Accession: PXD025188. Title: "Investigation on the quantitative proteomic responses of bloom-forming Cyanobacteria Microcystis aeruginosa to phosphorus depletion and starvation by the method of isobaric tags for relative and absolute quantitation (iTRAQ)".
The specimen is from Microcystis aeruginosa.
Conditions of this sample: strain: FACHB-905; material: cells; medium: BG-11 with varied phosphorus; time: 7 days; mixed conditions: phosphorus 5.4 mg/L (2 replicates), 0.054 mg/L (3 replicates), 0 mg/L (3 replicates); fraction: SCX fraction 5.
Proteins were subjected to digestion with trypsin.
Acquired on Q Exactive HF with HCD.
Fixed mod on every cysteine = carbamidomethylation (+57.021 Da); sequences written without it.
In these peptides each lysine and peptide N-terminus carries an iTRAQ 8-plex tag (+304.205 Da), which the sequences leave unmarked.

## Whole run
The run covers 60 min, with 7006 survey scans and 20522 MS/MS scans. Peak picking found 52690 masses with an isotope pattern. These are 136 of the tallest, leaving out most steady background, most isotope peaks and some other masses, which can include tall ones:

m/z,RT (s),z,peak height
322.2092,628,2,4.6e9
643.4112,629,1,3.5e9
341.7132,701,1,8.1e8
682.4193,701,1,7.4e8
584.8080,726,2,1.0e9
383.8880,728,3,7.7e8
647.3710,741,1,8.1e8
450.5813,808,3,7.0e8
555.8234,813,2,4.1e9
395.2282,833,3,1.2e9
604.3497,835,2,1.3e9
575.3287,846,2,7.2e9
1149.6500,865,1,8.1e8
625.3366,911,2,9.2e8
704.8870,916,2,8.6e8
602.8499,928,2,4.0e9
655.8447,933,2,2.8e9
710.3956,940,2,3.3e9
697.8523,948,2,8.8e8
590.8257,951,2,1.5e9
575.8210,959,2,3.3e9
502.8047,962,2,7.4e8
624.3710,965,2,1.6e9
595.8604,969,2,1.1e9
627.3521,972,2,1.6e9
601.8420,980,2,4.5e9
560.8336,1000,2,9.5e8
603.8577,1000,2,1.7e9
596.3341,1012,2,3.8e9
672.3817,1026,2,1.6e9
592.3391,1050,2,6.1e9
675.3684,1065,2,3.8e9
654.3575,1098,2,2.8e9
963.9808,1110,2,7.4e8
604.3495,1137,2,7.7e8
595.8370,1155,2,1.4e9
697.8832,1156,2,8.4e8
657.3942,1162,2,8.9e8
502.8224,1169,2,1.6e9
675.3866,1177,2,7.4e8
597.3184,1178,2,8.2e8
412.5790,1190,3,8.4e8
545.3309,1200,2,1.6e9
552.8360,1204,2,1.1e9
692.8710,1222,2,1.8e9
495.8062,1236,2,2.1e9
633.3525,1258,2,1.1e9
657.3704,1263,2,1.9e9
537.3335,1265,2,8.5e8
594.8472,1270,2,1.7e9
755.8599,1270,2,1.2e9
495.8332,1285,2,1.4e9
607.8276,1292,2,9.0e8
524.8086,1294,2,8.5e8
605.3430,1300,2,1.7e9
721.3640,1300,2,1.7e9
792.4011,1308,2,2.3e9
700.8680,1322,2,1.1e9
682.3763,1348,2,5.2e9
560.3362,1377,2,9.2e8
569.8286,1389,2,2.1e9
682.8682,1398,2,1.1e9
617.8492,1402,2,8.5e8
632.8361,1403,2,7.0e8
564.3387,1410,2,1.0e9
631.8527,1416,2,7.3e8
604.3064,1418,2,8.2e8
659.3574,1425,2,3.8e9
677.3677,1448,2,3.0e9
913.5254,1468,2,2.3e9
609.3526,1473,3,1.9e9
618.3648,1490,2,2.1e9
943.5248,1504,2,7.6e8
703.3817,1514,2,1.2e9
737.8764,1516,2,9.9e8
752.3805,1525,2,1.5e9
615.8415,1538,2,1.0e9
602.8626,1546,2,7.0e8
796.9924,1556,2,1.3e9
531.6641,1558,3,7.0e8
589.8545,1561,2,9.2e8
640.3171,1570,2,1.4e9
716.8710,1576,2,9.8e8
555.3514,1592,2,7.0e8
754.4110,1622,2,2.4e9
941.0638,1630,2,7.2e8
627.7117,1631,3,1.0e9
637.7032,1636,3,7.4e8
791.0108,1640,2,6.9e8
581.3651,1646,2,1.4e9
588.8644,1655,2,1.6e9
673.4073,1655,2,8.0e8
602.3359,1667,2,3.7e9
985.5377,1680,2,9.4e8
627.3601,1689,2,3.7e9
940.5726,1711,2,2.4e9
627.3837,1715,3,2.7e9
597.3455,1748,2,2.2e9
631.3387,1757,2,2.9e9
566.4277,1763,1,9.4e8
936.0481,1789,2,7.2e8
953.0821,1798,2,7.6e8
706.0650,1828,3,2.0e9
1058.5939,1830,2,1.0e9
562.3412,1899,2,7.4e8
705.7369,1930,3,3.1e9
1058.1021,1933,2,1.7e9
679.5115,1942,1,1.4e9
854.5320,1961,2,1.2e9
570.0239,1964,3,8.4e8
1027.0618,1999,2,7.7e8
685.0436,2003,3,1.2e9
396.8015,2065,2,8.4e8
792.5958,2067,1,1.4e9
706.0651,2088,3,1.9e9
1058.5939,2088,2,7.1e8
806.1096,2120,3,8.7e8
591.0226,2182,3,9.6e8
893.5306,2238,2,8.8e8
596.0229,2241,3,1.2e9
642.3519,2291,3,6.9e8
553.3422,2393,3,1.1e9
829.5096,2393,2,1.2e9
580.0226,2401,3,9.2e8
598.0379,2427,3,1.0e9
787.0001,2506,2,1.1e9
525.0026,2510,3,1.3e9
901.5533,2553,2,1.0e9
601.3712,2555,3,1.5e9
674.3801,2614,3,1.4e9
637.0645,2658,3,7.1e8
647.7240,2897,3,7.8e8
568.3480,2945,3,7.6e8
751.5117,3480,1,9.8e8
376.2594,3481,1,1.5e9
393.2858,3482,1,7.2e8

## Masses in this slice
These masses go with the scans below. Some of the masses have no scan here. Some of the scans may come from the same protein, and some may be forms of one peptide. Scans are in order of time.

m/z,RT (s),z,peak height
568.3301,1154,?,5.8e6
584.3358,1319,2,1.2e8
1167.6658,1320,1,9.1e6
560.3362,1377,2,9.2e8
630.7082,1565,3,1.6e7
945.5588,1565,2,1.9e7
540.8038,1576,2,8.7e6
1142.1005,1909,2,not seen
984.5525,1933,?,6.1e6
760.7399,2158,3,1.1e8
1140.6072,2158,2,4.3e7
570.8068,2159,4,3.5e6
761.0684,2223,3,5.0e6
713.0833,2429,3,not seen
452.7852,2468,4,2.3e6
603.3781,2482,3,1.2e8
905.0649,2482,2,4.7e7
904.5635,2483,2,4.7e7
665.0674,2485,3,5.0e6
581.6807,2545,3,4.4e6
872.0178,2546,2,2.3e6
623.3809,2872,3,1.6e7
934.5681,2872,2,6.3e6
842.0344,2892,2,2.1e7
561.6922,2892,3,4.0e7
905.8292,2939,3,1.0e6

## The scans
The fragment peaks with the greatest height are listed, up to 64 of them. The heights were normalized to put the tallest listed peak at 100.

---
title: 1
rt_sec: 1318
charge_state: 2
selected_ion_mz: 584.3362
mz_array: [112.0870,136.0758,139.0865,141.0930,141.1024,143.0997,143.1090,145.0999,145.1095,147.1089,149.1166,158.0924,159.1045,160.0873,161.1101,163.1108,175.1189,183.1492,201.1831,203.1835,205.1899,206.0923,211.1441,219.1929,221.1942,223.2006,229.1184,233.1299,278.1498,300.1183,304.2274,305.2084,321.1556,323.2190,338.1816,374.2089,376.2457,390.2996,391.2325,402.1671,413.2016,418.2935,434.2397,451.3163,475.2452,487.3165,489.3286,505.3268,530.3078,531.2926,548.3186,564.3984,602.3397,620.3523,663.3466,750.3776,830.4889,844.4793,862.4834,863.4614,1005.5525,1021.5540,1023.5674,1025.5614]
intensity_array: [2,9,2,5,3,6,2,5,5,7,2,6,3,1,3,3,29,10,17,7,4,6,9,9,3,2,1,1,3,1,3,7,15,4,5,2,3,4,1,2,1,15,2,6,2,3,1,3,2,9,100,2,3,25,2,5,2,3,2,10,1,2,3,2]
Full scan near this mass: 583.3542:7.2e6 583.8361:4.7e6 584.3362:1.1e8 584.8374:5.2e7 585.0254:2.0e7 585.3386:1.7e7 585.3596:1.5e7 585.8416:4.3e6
Potential peptides: {"ISDPIYR": 0.99}
From: Putative methyltransferase (MAE_13130, B0JTU7)
Fragment matches: 112.09 -> imm. R-NH3; 136.08 -> imm. Y; 158.09 -> y1-NH3; 175.12 -> y1; 183.15 -> int. PI-CO; 211.14 -> int. PI; 300.12 -> int. SDP; 321.16 -> y2-NH3; 338.18 -> y2; 374.21 -> int. PIY; 390.30 -> a1; 413.20 -> int. SDPI; 418.29 -> b1; 434.24 -> y3-NH3; 487.32 -> b2-H2O; 505.33 -> b2; 530.31 -> y4-H2O; 531.29 -> y4-NH3; 548.32 -> y4; 602.34 -> b3-H2O; 620.35 -> b3; 663.35 -> y5; 750.38 -> y6; 830.49 -> b5

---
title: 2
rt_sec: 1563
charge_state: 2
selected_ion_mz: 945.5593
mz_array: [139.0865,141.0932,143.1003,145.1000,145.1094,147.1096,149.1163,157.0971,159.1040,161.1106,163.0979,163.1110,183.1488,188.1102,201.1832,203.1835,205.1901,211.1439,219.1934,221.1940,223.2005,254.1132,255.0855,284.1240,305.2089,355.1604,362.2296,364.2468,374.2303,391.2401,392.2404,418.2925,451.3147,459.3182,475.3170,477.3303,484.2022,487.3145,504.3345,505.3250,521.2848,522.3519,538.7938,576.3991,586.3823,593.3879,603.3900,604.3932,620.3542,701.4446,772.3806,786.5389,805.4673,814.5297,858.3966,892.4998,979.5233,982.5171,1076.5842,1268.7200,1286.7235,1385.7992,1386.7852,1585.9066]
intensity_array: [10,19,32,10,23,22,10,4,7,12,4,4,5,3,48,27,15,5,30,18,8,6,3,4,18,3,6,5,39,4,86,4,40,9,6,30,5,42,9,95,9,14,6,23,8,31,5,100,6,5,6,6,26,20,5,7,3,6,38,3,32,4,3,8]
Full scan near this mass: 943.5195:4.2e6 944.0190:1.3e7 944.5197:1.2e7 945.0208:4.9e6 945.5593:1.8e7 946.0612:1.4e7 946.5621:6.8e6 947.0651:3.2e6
Potential peptides: {"SIVPLPSSPDAAK": 0.99}
From: Uncharacterized protein (MAE_52610, B0JY45)
Fragment matches: 183.15 -> int. PL-CO; 211.14 -> int. PL; 284.12 -> int. PDA; 305.21 -> tag ion; 355.16 -> int. PDAA; 364.25 -> a1; 392.24 -> b1; 451.31 -> y1; 477.33 -> a2; 484.20 -> int. PSSPD; 487.31 -> b2-H2O; 505.33 -> b2; 522.35 -> y2; 538.79 -> y8²⁺; 576.40 -> a3; 586.38 -> b3-H2O; 593.39 -> y3; 604.39 -> b3; 701.44 -> b4; 786.54 -> a5; 805.47 -> y5; 814.53 -> b5; 892.50 -> y6; 979.52 -> y7; 1076.58 -> y8; 1286.72 -> y10

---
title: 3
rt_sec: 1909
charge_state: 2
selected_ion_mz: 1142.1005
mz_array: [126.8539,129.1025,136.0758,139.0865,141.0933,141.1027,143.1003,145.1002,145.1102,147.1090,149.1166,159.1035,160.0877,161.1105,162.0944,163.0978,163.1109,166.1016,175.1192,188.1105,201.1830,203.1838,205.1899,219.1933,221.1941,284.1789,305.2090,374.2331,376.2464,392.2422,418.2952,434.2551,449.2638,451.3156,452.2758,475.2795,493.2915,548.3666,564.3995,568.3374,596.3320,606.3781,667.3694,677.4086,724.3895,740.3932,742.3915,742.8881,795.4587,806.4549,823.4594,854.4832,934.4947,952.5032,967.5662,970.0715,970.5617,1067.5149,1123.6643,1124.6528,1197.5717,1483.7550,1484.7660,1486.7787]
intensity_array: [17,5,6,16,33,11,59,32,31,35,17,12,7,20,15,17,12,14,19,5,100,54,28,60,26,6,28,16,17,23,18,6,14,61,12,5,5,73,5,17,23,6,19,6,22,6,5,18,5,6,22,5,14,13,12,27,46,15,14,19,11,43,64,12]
Potential peptides: {"SGFAGVEN(+0.98)ELFYNPK via the M+2 peak": 0.75, "SGFAGVENELFYN(+0.98)PK via the M+2 peak": 0.10}
From: NAD(P) transhydrogenase subunit beta (pntB, B0JL21)
Fragment matches, assuming the first: 136.08 -> imm. Y; 305.21 -> tag ion; 392.24 -> b1; 449.26 -> b2; 451.32 -> y1; 548.37 -> y2; 568.34 -> a3; 596.33 -> b3; 667.37 -> b4; 724.39 -> b5; 795.46 -> a6; 823.46 -> b6; 934.49 -> b7-H2O; 952.50 -> b7; 1067.51 -> b8

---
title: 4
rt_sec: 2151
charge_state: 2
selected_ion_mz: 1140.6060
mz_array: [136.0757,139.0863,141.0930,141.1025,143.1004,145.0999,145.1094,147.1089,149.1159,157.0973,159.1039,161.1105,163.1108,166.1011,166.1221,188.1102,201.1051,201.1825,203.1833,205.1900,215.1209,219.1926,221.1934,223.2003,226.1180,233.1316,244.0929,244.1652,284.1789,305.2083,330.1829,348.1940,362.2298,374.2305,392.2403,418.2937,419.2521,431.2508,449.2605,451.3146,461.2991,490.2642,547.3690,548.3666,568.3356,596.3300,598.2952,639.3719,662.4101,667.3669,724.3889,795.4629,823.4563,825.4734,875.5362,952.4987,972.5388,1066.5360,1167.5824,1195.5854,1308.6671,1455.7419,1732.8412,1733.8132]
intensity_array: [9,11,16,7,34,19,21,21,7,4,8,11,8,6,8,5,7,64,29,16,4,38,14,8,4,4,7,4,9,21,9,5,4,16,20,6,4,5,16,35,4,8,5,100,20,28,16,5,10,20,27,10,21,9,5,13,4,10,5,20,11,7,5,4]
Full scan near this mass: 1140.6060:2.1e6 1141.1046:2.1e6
Potential peptides: {"SGFAGVENELFYNPK": 0.99}
From: NAD(P) transhydrogenase subunit beta (pntB, B0JL21)
Fragment matches: 136.08 -> imm. Y; 157.10 -> int. GV; 244.09 -> int. EN; 305.21 -> tag ion; 392.24 -> b1; 431.25 -> b2-H2O; 449.26 -> b2; 451.31 -> y1; 548.37 -> y2; 568.34 -> a3; 596.33 -> b3; 639.37 -> a4; 662.41 -> y3; 667.37 -> b4; 724.39 -> b5; 795.46 -> a6; 823.46 -> b6; 825.47 -> y4; 952.50 -> b7; 972.54 -> y5; 1066.54 -> b8; 1167.58 -> a9; 1195.59 -> b9; 1308.67 -> b10; 1455.74 -> b11; 1732.84 -> b13

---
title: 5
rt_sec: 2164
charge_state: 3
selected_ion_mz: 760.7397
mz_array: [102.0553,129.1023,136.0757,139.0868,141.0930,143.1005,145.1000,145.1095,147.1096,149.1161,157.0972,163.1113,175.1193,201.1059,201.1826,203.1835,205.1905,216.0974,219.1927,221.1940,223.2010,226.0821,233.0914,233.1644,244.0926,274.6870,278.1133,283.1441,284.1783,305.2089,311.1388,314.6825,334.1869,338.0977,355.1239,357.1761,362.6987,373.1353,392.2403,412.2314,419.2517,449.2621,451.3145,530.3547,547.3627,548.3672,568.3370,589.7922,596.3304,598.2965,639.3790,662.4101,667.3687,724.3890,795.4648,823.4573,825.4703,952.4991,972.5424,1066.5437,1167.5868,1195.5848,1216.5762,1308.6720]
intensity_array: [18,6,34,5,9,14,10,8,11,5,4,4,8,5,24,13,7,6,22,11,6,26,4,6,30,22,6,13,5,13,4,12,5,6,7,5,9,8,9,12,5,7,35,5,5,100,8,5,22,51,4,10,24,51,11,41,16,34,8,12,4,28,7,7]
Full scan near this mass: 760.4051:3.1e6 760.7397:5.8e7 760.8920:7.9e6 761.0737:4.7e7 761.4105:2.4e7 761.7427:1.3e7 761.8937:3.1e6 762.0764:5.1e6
The same neutral mass as scan 4, at another charge and at about the same time. Recurring here: that scan's b8, b9, b10, y1, y2, y3, y4 and y5.
Potential peptides: {"SGFAGVENELFYNPK": 0.99}
From: NAD(P) transhydrogenase subunit beta (pntB, B0JL21)
Fragment matches: 102.06 -> imm. E; 129.10 -> int. GV-CO; 136.08 -> imm. Y; 157.10 -> int. GV; 216.10 -> int. EN-CO; 226.08 -> int. EN-H2O; 244.09 -> int. EN; 274.69 -> y2²⁺; 278.11 -> int. YN; 283.14 -> int. FY-CO; 305.21 -> tag ion; 311.14 -> int. FY; 355.12 -> int. ENE-H2O; 357.18 -> int. NEL; 373.14 -> int. ENE; 392.24 -> b1; 449.26 -> b2; 451.31 -> y1; 530.35 -> y2-H2O; 548.37 -> y2; 568.34 -> a3; 596.33 -> b3; 662.41 -> y3; 667.37 -> b4; 724.39 -> b5; 795.46 -> a6; 823.46 -> b6; 825.47 -> y4; 952.50 -> b7; 972.54 -> y5; 1066.54 -> b8; 1167.59 -> a9; 1195.58 -> b9; 1308.67 -> b10

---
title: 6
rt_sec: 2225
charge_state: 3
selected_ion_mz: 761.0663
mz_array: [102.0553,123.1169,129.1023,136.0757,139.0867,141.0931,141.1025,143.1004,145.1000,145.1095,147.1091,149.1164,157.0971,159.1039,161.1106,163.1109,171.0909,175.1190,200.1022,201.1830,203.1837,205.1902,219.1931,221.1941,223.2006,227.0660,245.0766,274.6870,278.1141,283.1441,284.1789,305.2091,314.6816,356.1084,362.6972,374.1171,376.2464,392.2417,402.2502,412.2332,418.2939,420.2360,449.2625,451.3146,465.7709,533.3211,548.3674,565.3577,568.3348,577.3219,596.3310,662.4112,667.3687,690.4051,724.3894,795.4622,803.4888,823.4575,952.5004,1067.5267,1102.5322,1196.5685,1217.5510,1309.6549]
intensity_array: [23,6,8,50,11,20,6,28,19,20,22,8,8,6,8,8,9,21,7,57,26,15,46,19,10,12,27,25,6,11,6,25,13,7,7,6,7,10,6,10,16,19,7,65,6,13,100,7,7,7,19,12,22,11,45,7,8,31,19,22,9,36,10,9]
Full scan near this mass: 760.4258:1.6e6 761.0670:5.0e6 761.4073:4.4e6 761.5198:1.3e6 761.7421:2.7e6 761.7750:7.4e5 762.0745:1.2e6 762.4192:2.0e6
Compared with scan 4, this peptide measures about 0.98 Da heavier. Recurring here: that scan's b3, b4, b5, b6, b7, y1, y2 and y3. Shifted by that mass: scan 4's b8 to 1067.53, b9 to 1196.57, b10 to 1309.65.
Potential peptides: {"SGFAGVEN(+0.98)ELFYNPK": 0.99}
From: NAD(P) transhydrogenase subunit beta (pntB, B0JL21)
Fragment matches: 102.06 -> imm. E; 129.10 -> int. GV-CO; 136.08 -> imm. Y; 157.10 -> int. GV; 227.07 -> int. EN(+0.98)-H2O; 245.08 -> int. EN(+0.98); 274.69 -> y2²⁺; 278.11 -> int. YN; 305.21 -> tag ion; 356.11 -> int. EN(+0.98)E-H2O; 374.12 -> int. EN(+0.98)E; 392.24 -> b1; 449.26 -> b2; 451.31 -> y1; 548.37 -> y2; 568.33 -> a3; 596.33 -> b3; 662.41 -> y3; 667.37 -> b4; 724.39 -> b5; 795.46 -> a6; 823.46 -> b6; 952.50 -> b7; 1067.53 -> b8; 1196.57 -> b9; 1309.65 -> b10

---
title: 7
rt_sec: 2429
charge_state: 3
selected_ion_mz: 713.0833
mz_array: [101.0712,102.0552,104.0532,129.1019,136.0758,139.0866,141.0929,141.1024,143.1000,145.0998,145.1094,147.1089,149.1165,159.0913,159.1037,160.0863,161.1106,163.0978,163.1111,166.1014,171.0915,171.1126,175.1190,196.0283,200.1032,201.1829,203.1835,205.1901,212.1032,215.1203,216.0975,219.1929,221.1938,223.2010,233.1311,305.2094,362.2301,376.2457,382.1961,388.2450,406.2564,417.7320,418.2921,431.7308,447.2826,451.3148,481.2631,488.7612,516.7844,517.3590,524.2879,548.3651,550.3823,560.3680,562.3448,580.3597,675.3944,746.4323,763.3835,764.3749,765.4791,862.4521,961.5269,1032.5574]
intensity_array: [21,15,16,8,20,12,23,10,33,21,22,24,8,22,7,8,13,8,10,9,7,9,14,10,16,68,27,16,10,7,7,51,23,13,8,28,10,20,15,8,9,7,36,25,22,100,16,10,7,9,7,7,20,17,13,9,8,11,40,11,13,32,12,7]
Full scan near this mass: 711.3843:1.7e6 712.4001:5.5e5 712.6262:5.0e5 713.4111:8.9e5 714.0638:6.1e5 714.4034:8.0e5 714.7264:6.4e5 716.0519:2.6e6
Potential peptides: {"GSAQDVVAQLVSQVK": 0.99}
From: NAD(P) transhydrogenase subunit beta (pntB, B0JL21)
Fragment matches: 101.07 -> imm. Q; 305.21 -> tag ion; 362.23 -> b1; 451.31 -> y1; 550.38 -> y2; 763.38 -> b5; 765.48 -> y4; 862.45 -> b6; 961.53 -> b7; 1032.56 -> b8

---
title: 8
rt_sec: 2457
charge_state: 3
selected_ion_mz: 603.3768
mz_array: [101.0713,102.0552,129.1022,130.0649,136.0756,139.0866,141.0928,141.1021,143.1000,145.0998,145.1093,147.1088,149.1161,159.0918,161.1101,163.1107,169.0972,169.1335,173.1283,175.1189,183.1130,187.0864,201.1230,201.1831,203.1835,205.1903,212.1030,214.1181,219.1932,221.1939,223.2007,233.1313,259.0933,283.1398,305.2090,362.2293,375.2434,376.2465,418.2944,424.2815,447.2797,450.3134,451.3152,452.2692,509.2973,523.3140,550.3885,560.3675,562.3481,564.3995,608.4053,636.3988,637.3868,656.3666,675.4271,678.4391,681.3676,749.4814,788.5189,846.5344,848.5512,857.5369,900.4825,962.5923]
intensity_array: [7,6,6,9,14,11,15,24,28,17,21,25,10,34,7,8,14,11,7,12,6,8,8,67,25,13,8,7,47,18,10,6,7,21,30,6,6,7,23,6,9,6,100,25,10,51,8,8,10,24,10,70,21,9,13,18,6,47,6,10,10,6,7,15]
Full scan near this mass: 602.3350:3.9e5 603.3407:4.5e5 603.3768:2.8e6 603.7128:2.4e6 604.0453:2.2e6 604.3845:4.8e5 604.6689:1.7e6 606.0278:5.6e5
Potential peptides: {"FALLVNPANIK": 0.99}
From: Putative methyltransferase (MAE_13130, B0JTU7)
Fragment matches: 283.14 -> int. NPA; 305.21 -> tag ion; 375.24 -> y4²⁺; 424.28 -> a1; 451.32 -> y1; 523.31 -> b2; 564.40 -> y2; 608.41 -> a3; 636.40 -> b3; 678.44 -> y3; 749.48 -> b4; 846.53 -> y5; 848.55 -> b5; 962.59 -> b6

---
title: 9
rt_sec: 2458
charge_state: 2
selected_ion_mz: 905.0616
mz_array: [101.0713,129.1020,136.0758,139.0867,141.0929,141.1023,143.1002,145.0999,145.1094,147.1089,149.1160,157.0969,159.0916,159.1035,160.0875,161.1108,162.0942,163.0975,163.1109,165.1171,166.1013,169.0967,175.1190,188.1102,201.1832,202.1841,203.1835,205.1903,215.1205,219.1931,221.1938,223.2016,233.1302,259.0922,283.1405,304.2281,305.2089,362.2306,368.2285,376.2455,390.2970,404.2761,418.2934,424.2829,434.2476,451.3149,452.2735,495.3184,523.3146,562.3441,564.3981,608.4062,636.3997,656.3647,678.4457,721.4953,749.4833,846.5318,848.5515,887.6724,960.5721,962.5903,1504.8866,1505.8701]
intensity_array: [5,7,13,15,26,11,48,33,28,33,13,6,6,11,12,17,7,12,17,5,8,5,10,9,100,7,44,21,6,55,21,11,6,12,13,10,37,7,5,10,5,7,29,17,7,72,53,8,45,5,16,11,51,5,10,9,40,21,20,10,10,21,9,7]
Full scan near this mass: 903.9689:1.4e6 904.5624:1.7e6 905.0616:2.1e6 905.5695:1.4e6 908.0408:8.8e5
Potential peptides: {"FALLVNPANIK via the M+1 peak": 0.99}
From: Putative methyltransferase (MAE_13130, B0JTU7)
Fragment matches: 283.14 -> int. NPA; 305.21 -> tag ion; 424.28 -> a1; 451.31 -> y1; 452.27 -> b1; 495.32 -> a2; 523.31 -> b2; 564.40 -> y2; 608.41 -> a3; 636.40 -> b3; 678.45 -> y3; 749.48 -> b4; 846.53 -> y5; 848.55 -> b5; 960.57 -> y6; 962.59 -> b6

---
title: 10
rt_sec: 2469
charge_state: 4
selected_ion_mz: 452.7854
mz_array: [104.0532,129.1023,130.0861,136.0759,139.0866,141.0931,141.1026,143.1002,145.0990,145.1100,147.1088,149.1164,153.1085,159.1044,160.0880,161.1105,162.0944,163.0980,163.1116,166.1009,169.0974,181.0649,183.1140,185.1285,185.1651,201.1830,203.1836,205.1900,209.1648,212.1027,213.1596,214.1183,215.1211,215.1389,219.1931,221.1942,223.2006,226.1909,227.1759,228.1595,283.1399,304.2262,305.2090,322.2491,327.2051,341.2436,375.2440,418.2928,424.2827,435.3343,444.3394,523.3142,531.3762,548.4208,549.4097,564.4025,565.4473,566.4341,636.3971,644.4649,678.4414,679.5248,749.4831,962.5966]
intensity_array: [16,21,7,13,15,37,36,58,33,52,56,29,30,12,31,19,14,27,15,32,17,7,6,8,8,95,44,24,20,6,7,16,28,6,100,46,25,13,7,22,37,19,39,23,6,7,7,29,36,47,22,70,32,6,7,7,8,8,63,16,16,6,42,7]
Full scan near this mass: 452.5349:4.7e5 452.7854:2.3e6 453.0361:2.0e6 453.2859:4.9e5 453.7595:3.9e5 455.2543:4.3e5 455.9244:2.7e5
The same neutral mass as scan 8, in a different charge state and at about the same time. The peaks in common include that scan's b2, b3, b4, b6, y2, y3 and y4²⁺.
Potential peptides: {"FALLVNPANIK": 0.99}
From: Putative methyltransferase (MAE_13130, B0JTU7)
Fragment matches: 305.21 -> tag ion; 375.24 -> y4²⁺; 424.28 -> a1; 523.31 -> b2; 564.40 -> y2; 636.40 -> b3; 678.44 -> y3; 749.48 -> b4; 962.60 -> b6

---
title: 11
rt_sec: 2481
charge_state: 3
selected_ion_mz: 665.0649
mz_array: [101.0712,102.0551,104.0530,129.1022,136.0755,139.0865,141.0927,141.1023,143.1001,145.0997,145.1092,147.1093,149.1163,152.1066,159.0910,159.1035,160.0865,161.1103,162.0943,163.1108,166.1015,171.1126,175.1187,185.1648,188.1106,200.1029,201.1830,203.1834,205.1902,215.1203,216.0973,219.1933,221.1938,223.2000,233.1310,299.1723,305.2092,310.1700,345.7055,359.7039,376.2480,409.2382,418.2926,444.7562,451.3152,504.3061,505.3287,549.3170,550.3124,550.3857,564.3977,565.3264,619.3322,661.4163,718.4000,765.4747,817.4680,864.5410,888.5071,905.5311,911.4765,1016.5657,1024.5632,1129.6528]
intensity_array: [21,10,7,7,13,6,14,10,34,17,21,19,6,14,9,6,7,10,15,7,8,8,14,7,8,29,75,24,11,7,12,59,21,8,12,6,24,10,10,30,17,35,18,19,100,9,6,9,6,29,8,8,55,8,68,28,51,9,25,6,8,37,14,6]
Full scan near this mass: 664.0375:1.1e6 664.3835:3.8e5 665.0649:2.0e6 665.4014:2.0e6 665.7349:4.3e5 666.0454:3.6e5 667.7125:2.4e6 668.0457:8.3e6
Relative to scan 7, the neutral mass is about 144.06 Da lighter. Shared peaks include that scan's y1, y2 and y4. Moved by the same mass: that scan's b5 to 619.33 (b3 here), b6 to 718.40 (b4 here), b7 to 817.47 (b5 here), b8 to 888.51 (b6 here).
Potential peptides: {"AQDVVAQLVSQVK": 0.99}
From: NAD(P) transhydrogenase subunit beta (pntB, B0JL21)
Fragment matches: 101.07 -> imm. Q; 299.17 -> int. VAQ; 305.21 -> tag ion; 376.25 -> b1; 451.32 -> y1; 504.31 -> b2; 550.39 -> y2; 619.33 -> b3; 661.42 -> y3-NH3; 718.40 -> b4; 765.47 -> y4; 817.47 -> b5; 864.54 -> y5; 888.51 -> b6; 1016.57 -> b7; 1129.65 -> b8

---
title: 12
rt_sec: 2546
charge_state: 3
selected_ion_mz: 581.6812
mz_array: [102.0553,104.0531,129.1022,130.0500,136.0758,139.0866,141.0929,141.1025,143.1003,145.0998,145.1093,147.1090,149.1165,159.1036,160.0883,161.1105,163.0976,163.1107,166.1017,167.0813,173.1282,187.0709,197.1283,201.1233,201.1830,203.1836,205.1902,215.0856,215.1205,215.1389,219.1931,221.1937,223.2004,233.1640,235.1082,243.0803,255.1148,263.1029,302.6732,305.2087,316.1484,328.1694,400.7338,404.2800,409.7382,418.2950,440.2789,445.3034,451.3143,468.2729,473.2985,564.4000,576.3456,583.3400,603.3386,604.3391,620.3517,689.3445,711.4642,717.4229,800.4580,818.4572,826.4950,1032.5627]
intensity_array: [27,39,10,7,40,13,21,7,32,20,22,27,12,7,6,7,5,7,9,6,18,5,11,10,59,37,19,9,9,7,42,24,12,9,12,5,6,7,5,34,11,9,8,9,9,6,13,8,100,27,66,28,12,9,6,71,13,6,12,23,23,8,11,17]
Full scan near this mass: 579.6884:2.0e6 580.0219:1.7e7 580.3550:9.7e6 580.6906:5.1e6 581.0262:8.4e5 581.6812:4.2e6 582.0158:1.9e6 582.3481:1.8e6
Potential peptides: {"PAMLTVDFLK": 0.99}
From: Uncharacterized protein (MAE_52610, B0JY45)
Fragment matches: 104.05 -> imm. M; 305.21 -> tag ion; 316.15 -> int. TVD; 445.30 -> a2; 451.31 -> y1; 473.30 -> b2; 564.40 -> y2; 576.35 -> a3; 604.34 -> b3; 711.46 -> y3; 717.42 -> b4; 800.46 -> b5-H2O; 826.50 -> y4; 1032.56 -> b7

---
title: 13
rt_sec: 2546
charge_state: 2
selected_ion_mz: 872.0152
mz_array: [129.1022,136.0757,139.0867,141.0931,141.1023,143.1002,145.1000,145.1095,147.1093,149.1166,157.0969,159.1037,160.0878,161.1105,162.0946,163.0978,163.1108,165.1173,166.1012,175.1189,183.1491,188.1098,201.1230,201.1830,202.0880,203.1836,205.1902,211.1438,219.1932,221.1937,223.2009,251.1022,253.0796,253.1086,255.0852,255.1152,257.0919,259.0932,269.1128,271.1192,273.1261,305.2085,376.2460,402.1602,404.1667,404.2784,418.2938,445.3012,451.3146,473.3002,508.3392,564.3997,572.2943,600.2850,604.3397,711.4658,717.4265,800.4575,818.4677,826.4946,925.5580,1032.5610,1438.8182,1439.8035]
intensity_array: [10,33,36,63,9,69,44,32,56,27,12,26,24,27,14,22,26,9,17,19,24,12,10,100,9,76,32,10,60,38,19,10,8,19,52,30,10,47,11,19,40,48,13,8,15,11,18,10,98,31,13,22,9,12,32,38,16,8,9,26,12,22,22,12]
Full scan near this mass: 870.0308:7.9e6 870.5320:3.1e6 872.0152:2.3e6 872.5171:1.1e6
The same neutral mass as scan 12, in a different charge state and at about the same time. Recurring here: that scan's b2, b3, b4, b7, y1, y2, y3 and y4.
Potential peptides: {"PAMLTVDFLK": 0.99}
From: Uncharacterized protein (MAE_52610, B0JY45)
Fragment matches: 305.21 -> tag ion; 445.30 -> a2; 451.31 -> y1; 473.30 -> b2; 564.40 -> y2; 604.34 -> b3; 711.47 -> y3; 717.43 -> b4; 800.46 -> b5-H2O; 818.47 -> b5; 826.49 -> y4; 925.56 -> y5; 1032.56 -> b7

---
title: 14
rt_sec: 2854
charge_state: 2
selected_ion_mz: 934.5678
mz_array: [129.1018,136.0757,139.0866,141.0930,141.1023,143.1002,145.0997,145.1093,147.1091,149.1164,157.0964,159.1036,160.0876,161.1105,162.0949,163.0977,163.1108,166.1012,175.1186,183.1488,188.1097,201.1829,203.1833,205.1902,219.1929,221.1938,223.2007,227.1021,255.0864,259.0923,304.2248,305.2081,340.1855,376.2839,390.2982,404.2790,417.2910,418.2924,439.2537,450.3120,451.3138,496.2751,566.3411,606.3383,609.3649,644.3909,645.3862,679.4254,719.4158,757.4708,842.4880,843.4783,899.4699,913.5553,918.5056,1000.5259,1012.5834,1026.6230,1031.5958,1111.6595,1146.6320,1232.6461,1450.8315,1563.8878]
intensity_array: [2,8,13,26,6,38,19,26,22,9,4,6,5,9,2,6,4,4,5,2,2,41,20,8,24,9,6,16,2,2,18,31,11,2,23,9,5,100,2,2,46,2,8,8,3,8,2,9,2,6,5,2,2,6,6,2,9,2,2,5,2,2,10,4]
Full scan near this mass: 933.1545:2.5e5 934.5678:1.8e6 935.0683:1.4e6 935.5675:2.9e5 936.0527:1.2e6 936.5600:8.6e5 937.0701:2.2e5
Potential peptides: {"LPEIVGLYLDK": 0.99}
From: Uncharacterized protein (MAE_52610, B0JY45)
Fragment matches: 136.08 -> imm. Y; 305.21 -> tag ion; 340.19 -> int. PEI; 390.30 -> a1; 418.29 -> b1; 439.25 -> int. PEIV; 451.31 -> y1; 496.28 -> int. PEIVG; 566.34 -> y2; 644.39 -> b3; 679.43 -> y3; 757.47 -> b4; 842.49 -> y4; 913.56 -> b6; 1012.58 -> y6; 1111.66 -> y7; 1450.83 -> y10

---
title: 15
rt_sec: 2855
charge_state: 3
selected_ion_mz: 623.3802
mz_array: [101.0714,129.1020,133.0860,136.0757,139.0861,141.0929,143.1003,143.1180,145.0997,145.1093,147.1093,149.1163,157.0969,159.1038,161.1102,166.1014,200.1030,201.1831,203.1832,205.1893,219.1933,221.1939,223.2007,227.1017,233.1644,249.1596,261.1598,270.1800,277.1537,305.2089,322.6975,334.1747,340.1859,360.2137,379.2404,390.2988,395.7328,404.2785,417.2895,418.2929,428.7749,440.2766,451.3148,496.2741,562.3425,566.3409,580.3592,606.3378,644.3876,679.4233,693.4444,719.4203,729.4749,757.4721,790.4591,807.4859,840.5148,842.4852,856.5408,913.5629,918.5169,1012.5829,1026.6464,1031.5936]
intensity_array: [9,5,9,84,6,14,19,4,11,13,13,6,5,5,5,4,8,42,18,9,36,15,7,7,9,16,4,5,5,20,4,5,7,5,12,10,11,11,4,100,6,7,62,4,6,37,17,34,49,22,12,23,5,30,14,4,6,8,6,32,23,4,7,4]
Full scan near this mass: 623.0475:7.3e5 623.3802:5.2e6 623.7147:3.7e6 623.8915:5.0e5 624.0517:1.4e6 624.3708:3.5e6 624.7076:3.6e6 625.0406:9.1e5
Same neutral mass as scan 14, in a different charge state and at about the same time. Shared peaks include that scan's b3, b4, b6, y1, y2, y3, y4 and y6.
Potential peptides: {"LPEIVGLYLDK": 0.99}
From: Uncharacterized protein (MAE_52610, B0JY45)
Fragment matches: 129.10 -> int. VG-CO; 136.08 -> imm. Y; 157.10 -> int. VG; 227.10 -> int. PE; 249.16 -> int. LY-CO; 270.18 -> int. IVG; 277.15 -> int. LY; 305.21 -> tag ion; 334.17 -> int. GLY; 340.19 -> int. PEI; 390.30 -> a1; 418.29 -> b1; 451.31 -> y1; 496.27 -> int. PEIVG; 566.34 -> y2; 644.39 -> b3; 679.42 -> y3; 729.47 -> a4; 757.47 -> b4; 842.49 -> y4; 856.54 -> b5; 913.56 -> b6; 1012.58 -> y6; 1026.65 -> b7
Looks chimeric with: VSDIAQLFLEK/3 at m/z 624.37, with 580.36 -> y2; 606.34 -> b3; 693.44 -> y3; 719.42 -> b4; 790.46 -> b5; 918.52 -> b6; 1031.59 -> b7

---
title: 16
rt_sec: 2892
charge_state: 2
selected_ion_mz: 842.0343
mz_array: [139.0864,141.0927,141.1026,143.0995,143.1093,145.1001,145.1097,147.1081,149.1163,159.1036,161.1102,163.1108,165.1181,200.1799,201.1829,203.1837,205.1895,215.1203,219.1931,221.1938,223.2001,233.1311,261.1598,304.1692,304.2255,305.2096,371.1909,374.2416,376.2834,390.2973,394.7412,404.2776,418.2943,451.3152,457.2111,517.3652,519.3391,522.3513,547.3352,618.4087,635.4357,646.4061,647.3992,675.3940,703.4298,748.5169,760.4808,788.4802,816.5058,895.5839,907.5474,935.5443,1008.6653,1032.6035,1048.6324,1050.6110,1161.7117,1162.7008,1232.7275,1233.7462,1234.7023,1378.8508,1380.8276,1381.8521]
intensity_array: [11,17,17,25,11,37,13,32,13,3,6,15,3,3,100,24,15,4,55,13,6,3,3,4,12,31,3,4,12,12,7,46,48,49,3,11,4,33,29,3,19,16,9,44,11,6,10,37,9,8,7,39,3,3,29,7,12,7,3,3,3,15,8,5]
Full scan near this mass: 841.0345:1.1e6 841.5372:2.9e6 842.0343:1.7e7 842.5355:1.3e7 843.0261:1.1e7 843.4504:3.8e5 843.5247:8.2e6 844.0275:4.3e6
Potential peptides: {"LEQLFLLAK": 0.99}
From: Putative methyltransferase (MAE_13130, B0JTU7)
Fragment matches: 305.21 -> tag ion; 371.19 -> int. EQL; 374.24 -> int. LFL; 390.30 -> a1; 418.29 -> b1; 451.32 -> y1; 519.34 -> a2; 522.35 -> y2; 547.34 -> b2; 618.41 -> y3-NH3; 635.44 -> y3; 647.40 -> a3; 675.39 -> b3; 748.52 -> y4; 760.48 -> a4; 788.48 -> b4; 895.58 -> y5; 907.55 -> a5; 935.54 -> b5; 1008.67 -> y6; 1048.63 -> b6; 1161.71 -> b7

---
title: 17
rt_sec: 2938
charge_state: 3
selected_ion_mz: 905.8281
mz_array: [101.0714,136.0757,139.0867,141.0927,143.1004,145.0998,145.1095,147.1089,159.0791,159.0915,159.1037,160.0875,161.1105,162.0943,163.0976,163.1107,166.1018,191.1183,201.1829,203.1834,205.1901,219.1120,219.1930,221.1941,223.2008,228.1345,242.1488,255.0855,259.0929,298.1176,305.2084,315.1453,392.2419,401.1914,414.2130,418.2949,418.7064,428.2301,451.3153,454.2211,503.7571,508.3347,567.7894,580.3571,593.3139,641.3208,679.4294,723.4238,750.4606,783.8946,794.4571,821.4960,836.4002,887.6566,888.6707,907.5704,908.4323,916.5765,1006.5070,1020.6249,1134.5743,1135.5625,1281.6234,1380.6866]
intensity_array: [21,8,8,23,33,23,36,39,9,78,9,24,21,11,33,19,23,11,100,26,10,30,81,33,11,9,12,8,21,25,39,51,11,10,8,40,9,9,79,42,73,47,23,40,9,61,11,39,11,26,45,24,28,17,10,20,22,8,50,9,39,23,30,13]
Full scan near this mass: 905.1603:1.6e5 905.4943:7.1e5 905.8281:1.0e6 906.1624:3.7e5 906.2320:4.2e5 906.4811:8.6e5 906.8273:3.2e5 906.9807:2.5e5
Potential peptides: {"SSNQDAVQFVWQILASQGK via the M+1 peak": 0.98}
From: Putative methyltransferase (MAE_13130, B0JTU7)
Fragment matches: 101.07 -> imm. Q; 159.09 -> imm. W; 305.21 -> tag ion; 392.24 -> b1; 414.21 -> int. VWQ; 451.32 -> y1; 508.33 -> y2; 593.31 -> b3; 723.42 -> y4; 794.46 -> y5; 836.40 -> b5; 1006.51 -> b7; 1020.62 -> y7; 1134.57 -> b8; 1281.62 -> b9; 1380.69 -> b10

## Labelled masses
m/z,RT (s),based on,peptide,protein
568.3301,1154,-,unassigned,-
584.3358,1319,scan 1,ISDPIYR,Putative methyltransferase (B0JTU7)
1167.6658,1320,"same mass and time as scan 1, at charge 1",ISDPIYR,Putative methyltransferase (B0JTU7)
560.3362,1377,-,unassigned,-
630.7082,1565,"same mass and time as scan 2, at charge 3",SIVPLPSSPDAAK,Uncharacterized protein (B0JY45)
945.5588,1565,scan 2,SIVPLPSSPDAAK,Uncharacterized protein (B0JY45)
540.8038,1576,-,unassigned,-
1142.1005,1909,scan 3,SGFAGVEN(+0.98)ELFYNPK via the M+2 peak (uncertain),pntB
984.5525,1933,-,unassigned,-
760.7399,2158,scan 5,SGFAGVENELFYNPK,pntB
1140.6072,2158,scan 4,SGFAGVENELFYNPK,pntB
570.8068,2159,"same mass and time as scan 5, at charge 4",SGFAGVENELFYNPK,pntB
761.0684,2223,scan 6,SGFAGVEN(+0.98)ELFYNPK,pntB
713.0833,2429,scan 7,GSAQDVVAQLVSQVK,pntB
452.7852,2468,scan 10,FALLVNPANIK,Putative methyltransferase (B0JTU7)
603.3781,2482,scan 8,FALLVNPANIK,Putative methyltransferase (B0JTU7)
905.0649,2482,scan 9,FALLVNPANIK via the M+1 peak,Putative methyltransferase (B0JTU7)
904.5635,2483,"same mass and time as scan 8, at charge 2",FALLVNPANIK,Putative methyltransferase (B0JTU7)
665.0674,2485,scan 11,AQDVVAQLVSQVK,pntB
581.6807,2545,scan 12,PAMLTVDFLK,Uncharacterized protein (B0JY45)
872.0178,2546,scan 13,PAMLTVDFLK,Uncharacterized protein (B0JY45)
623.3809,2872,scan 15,LPEIVGLYLDK,Uncharacterized protein (B0JY45)
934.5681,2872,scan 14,LPEIVGLYLDK,Uncharacterized protein (B0JY45)
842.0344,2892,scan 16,LEQLFLLAK,Putative methyltransferase (B0JTU7)
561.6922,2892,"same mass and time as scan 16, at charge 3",LEQLFLLAK,Putative methyltransferase (B0JTU7)
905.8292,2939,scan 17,SSNQDAVQFVWQILASQGK via the M+1 peak,Putative methyltransferase (B0JTU7)

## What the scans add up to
- Scans 1, 8, 9, 10, 16 and 17: 4 peptides of Putative methyltransferase (MAE_13130, B0JTU7). These scans cover residues 274-280, 318-328 and 439-466 of its 505 residues.
- Scans 2, 12, 13, 14 and 15: 3 peptides of Uncharacterized protein (MAE_52610, B0JY45). These scans cover residues 33-42, 97-107 and 122-134 of its 254 residues.
- Scans 3, 4, 5, 6, 7 and 11: 3 peptides of NAD(P) transhydrogenase subunit beta (pntB, B0JL21). These scans cover residues 432-446 and 452-466 of its 469 residues.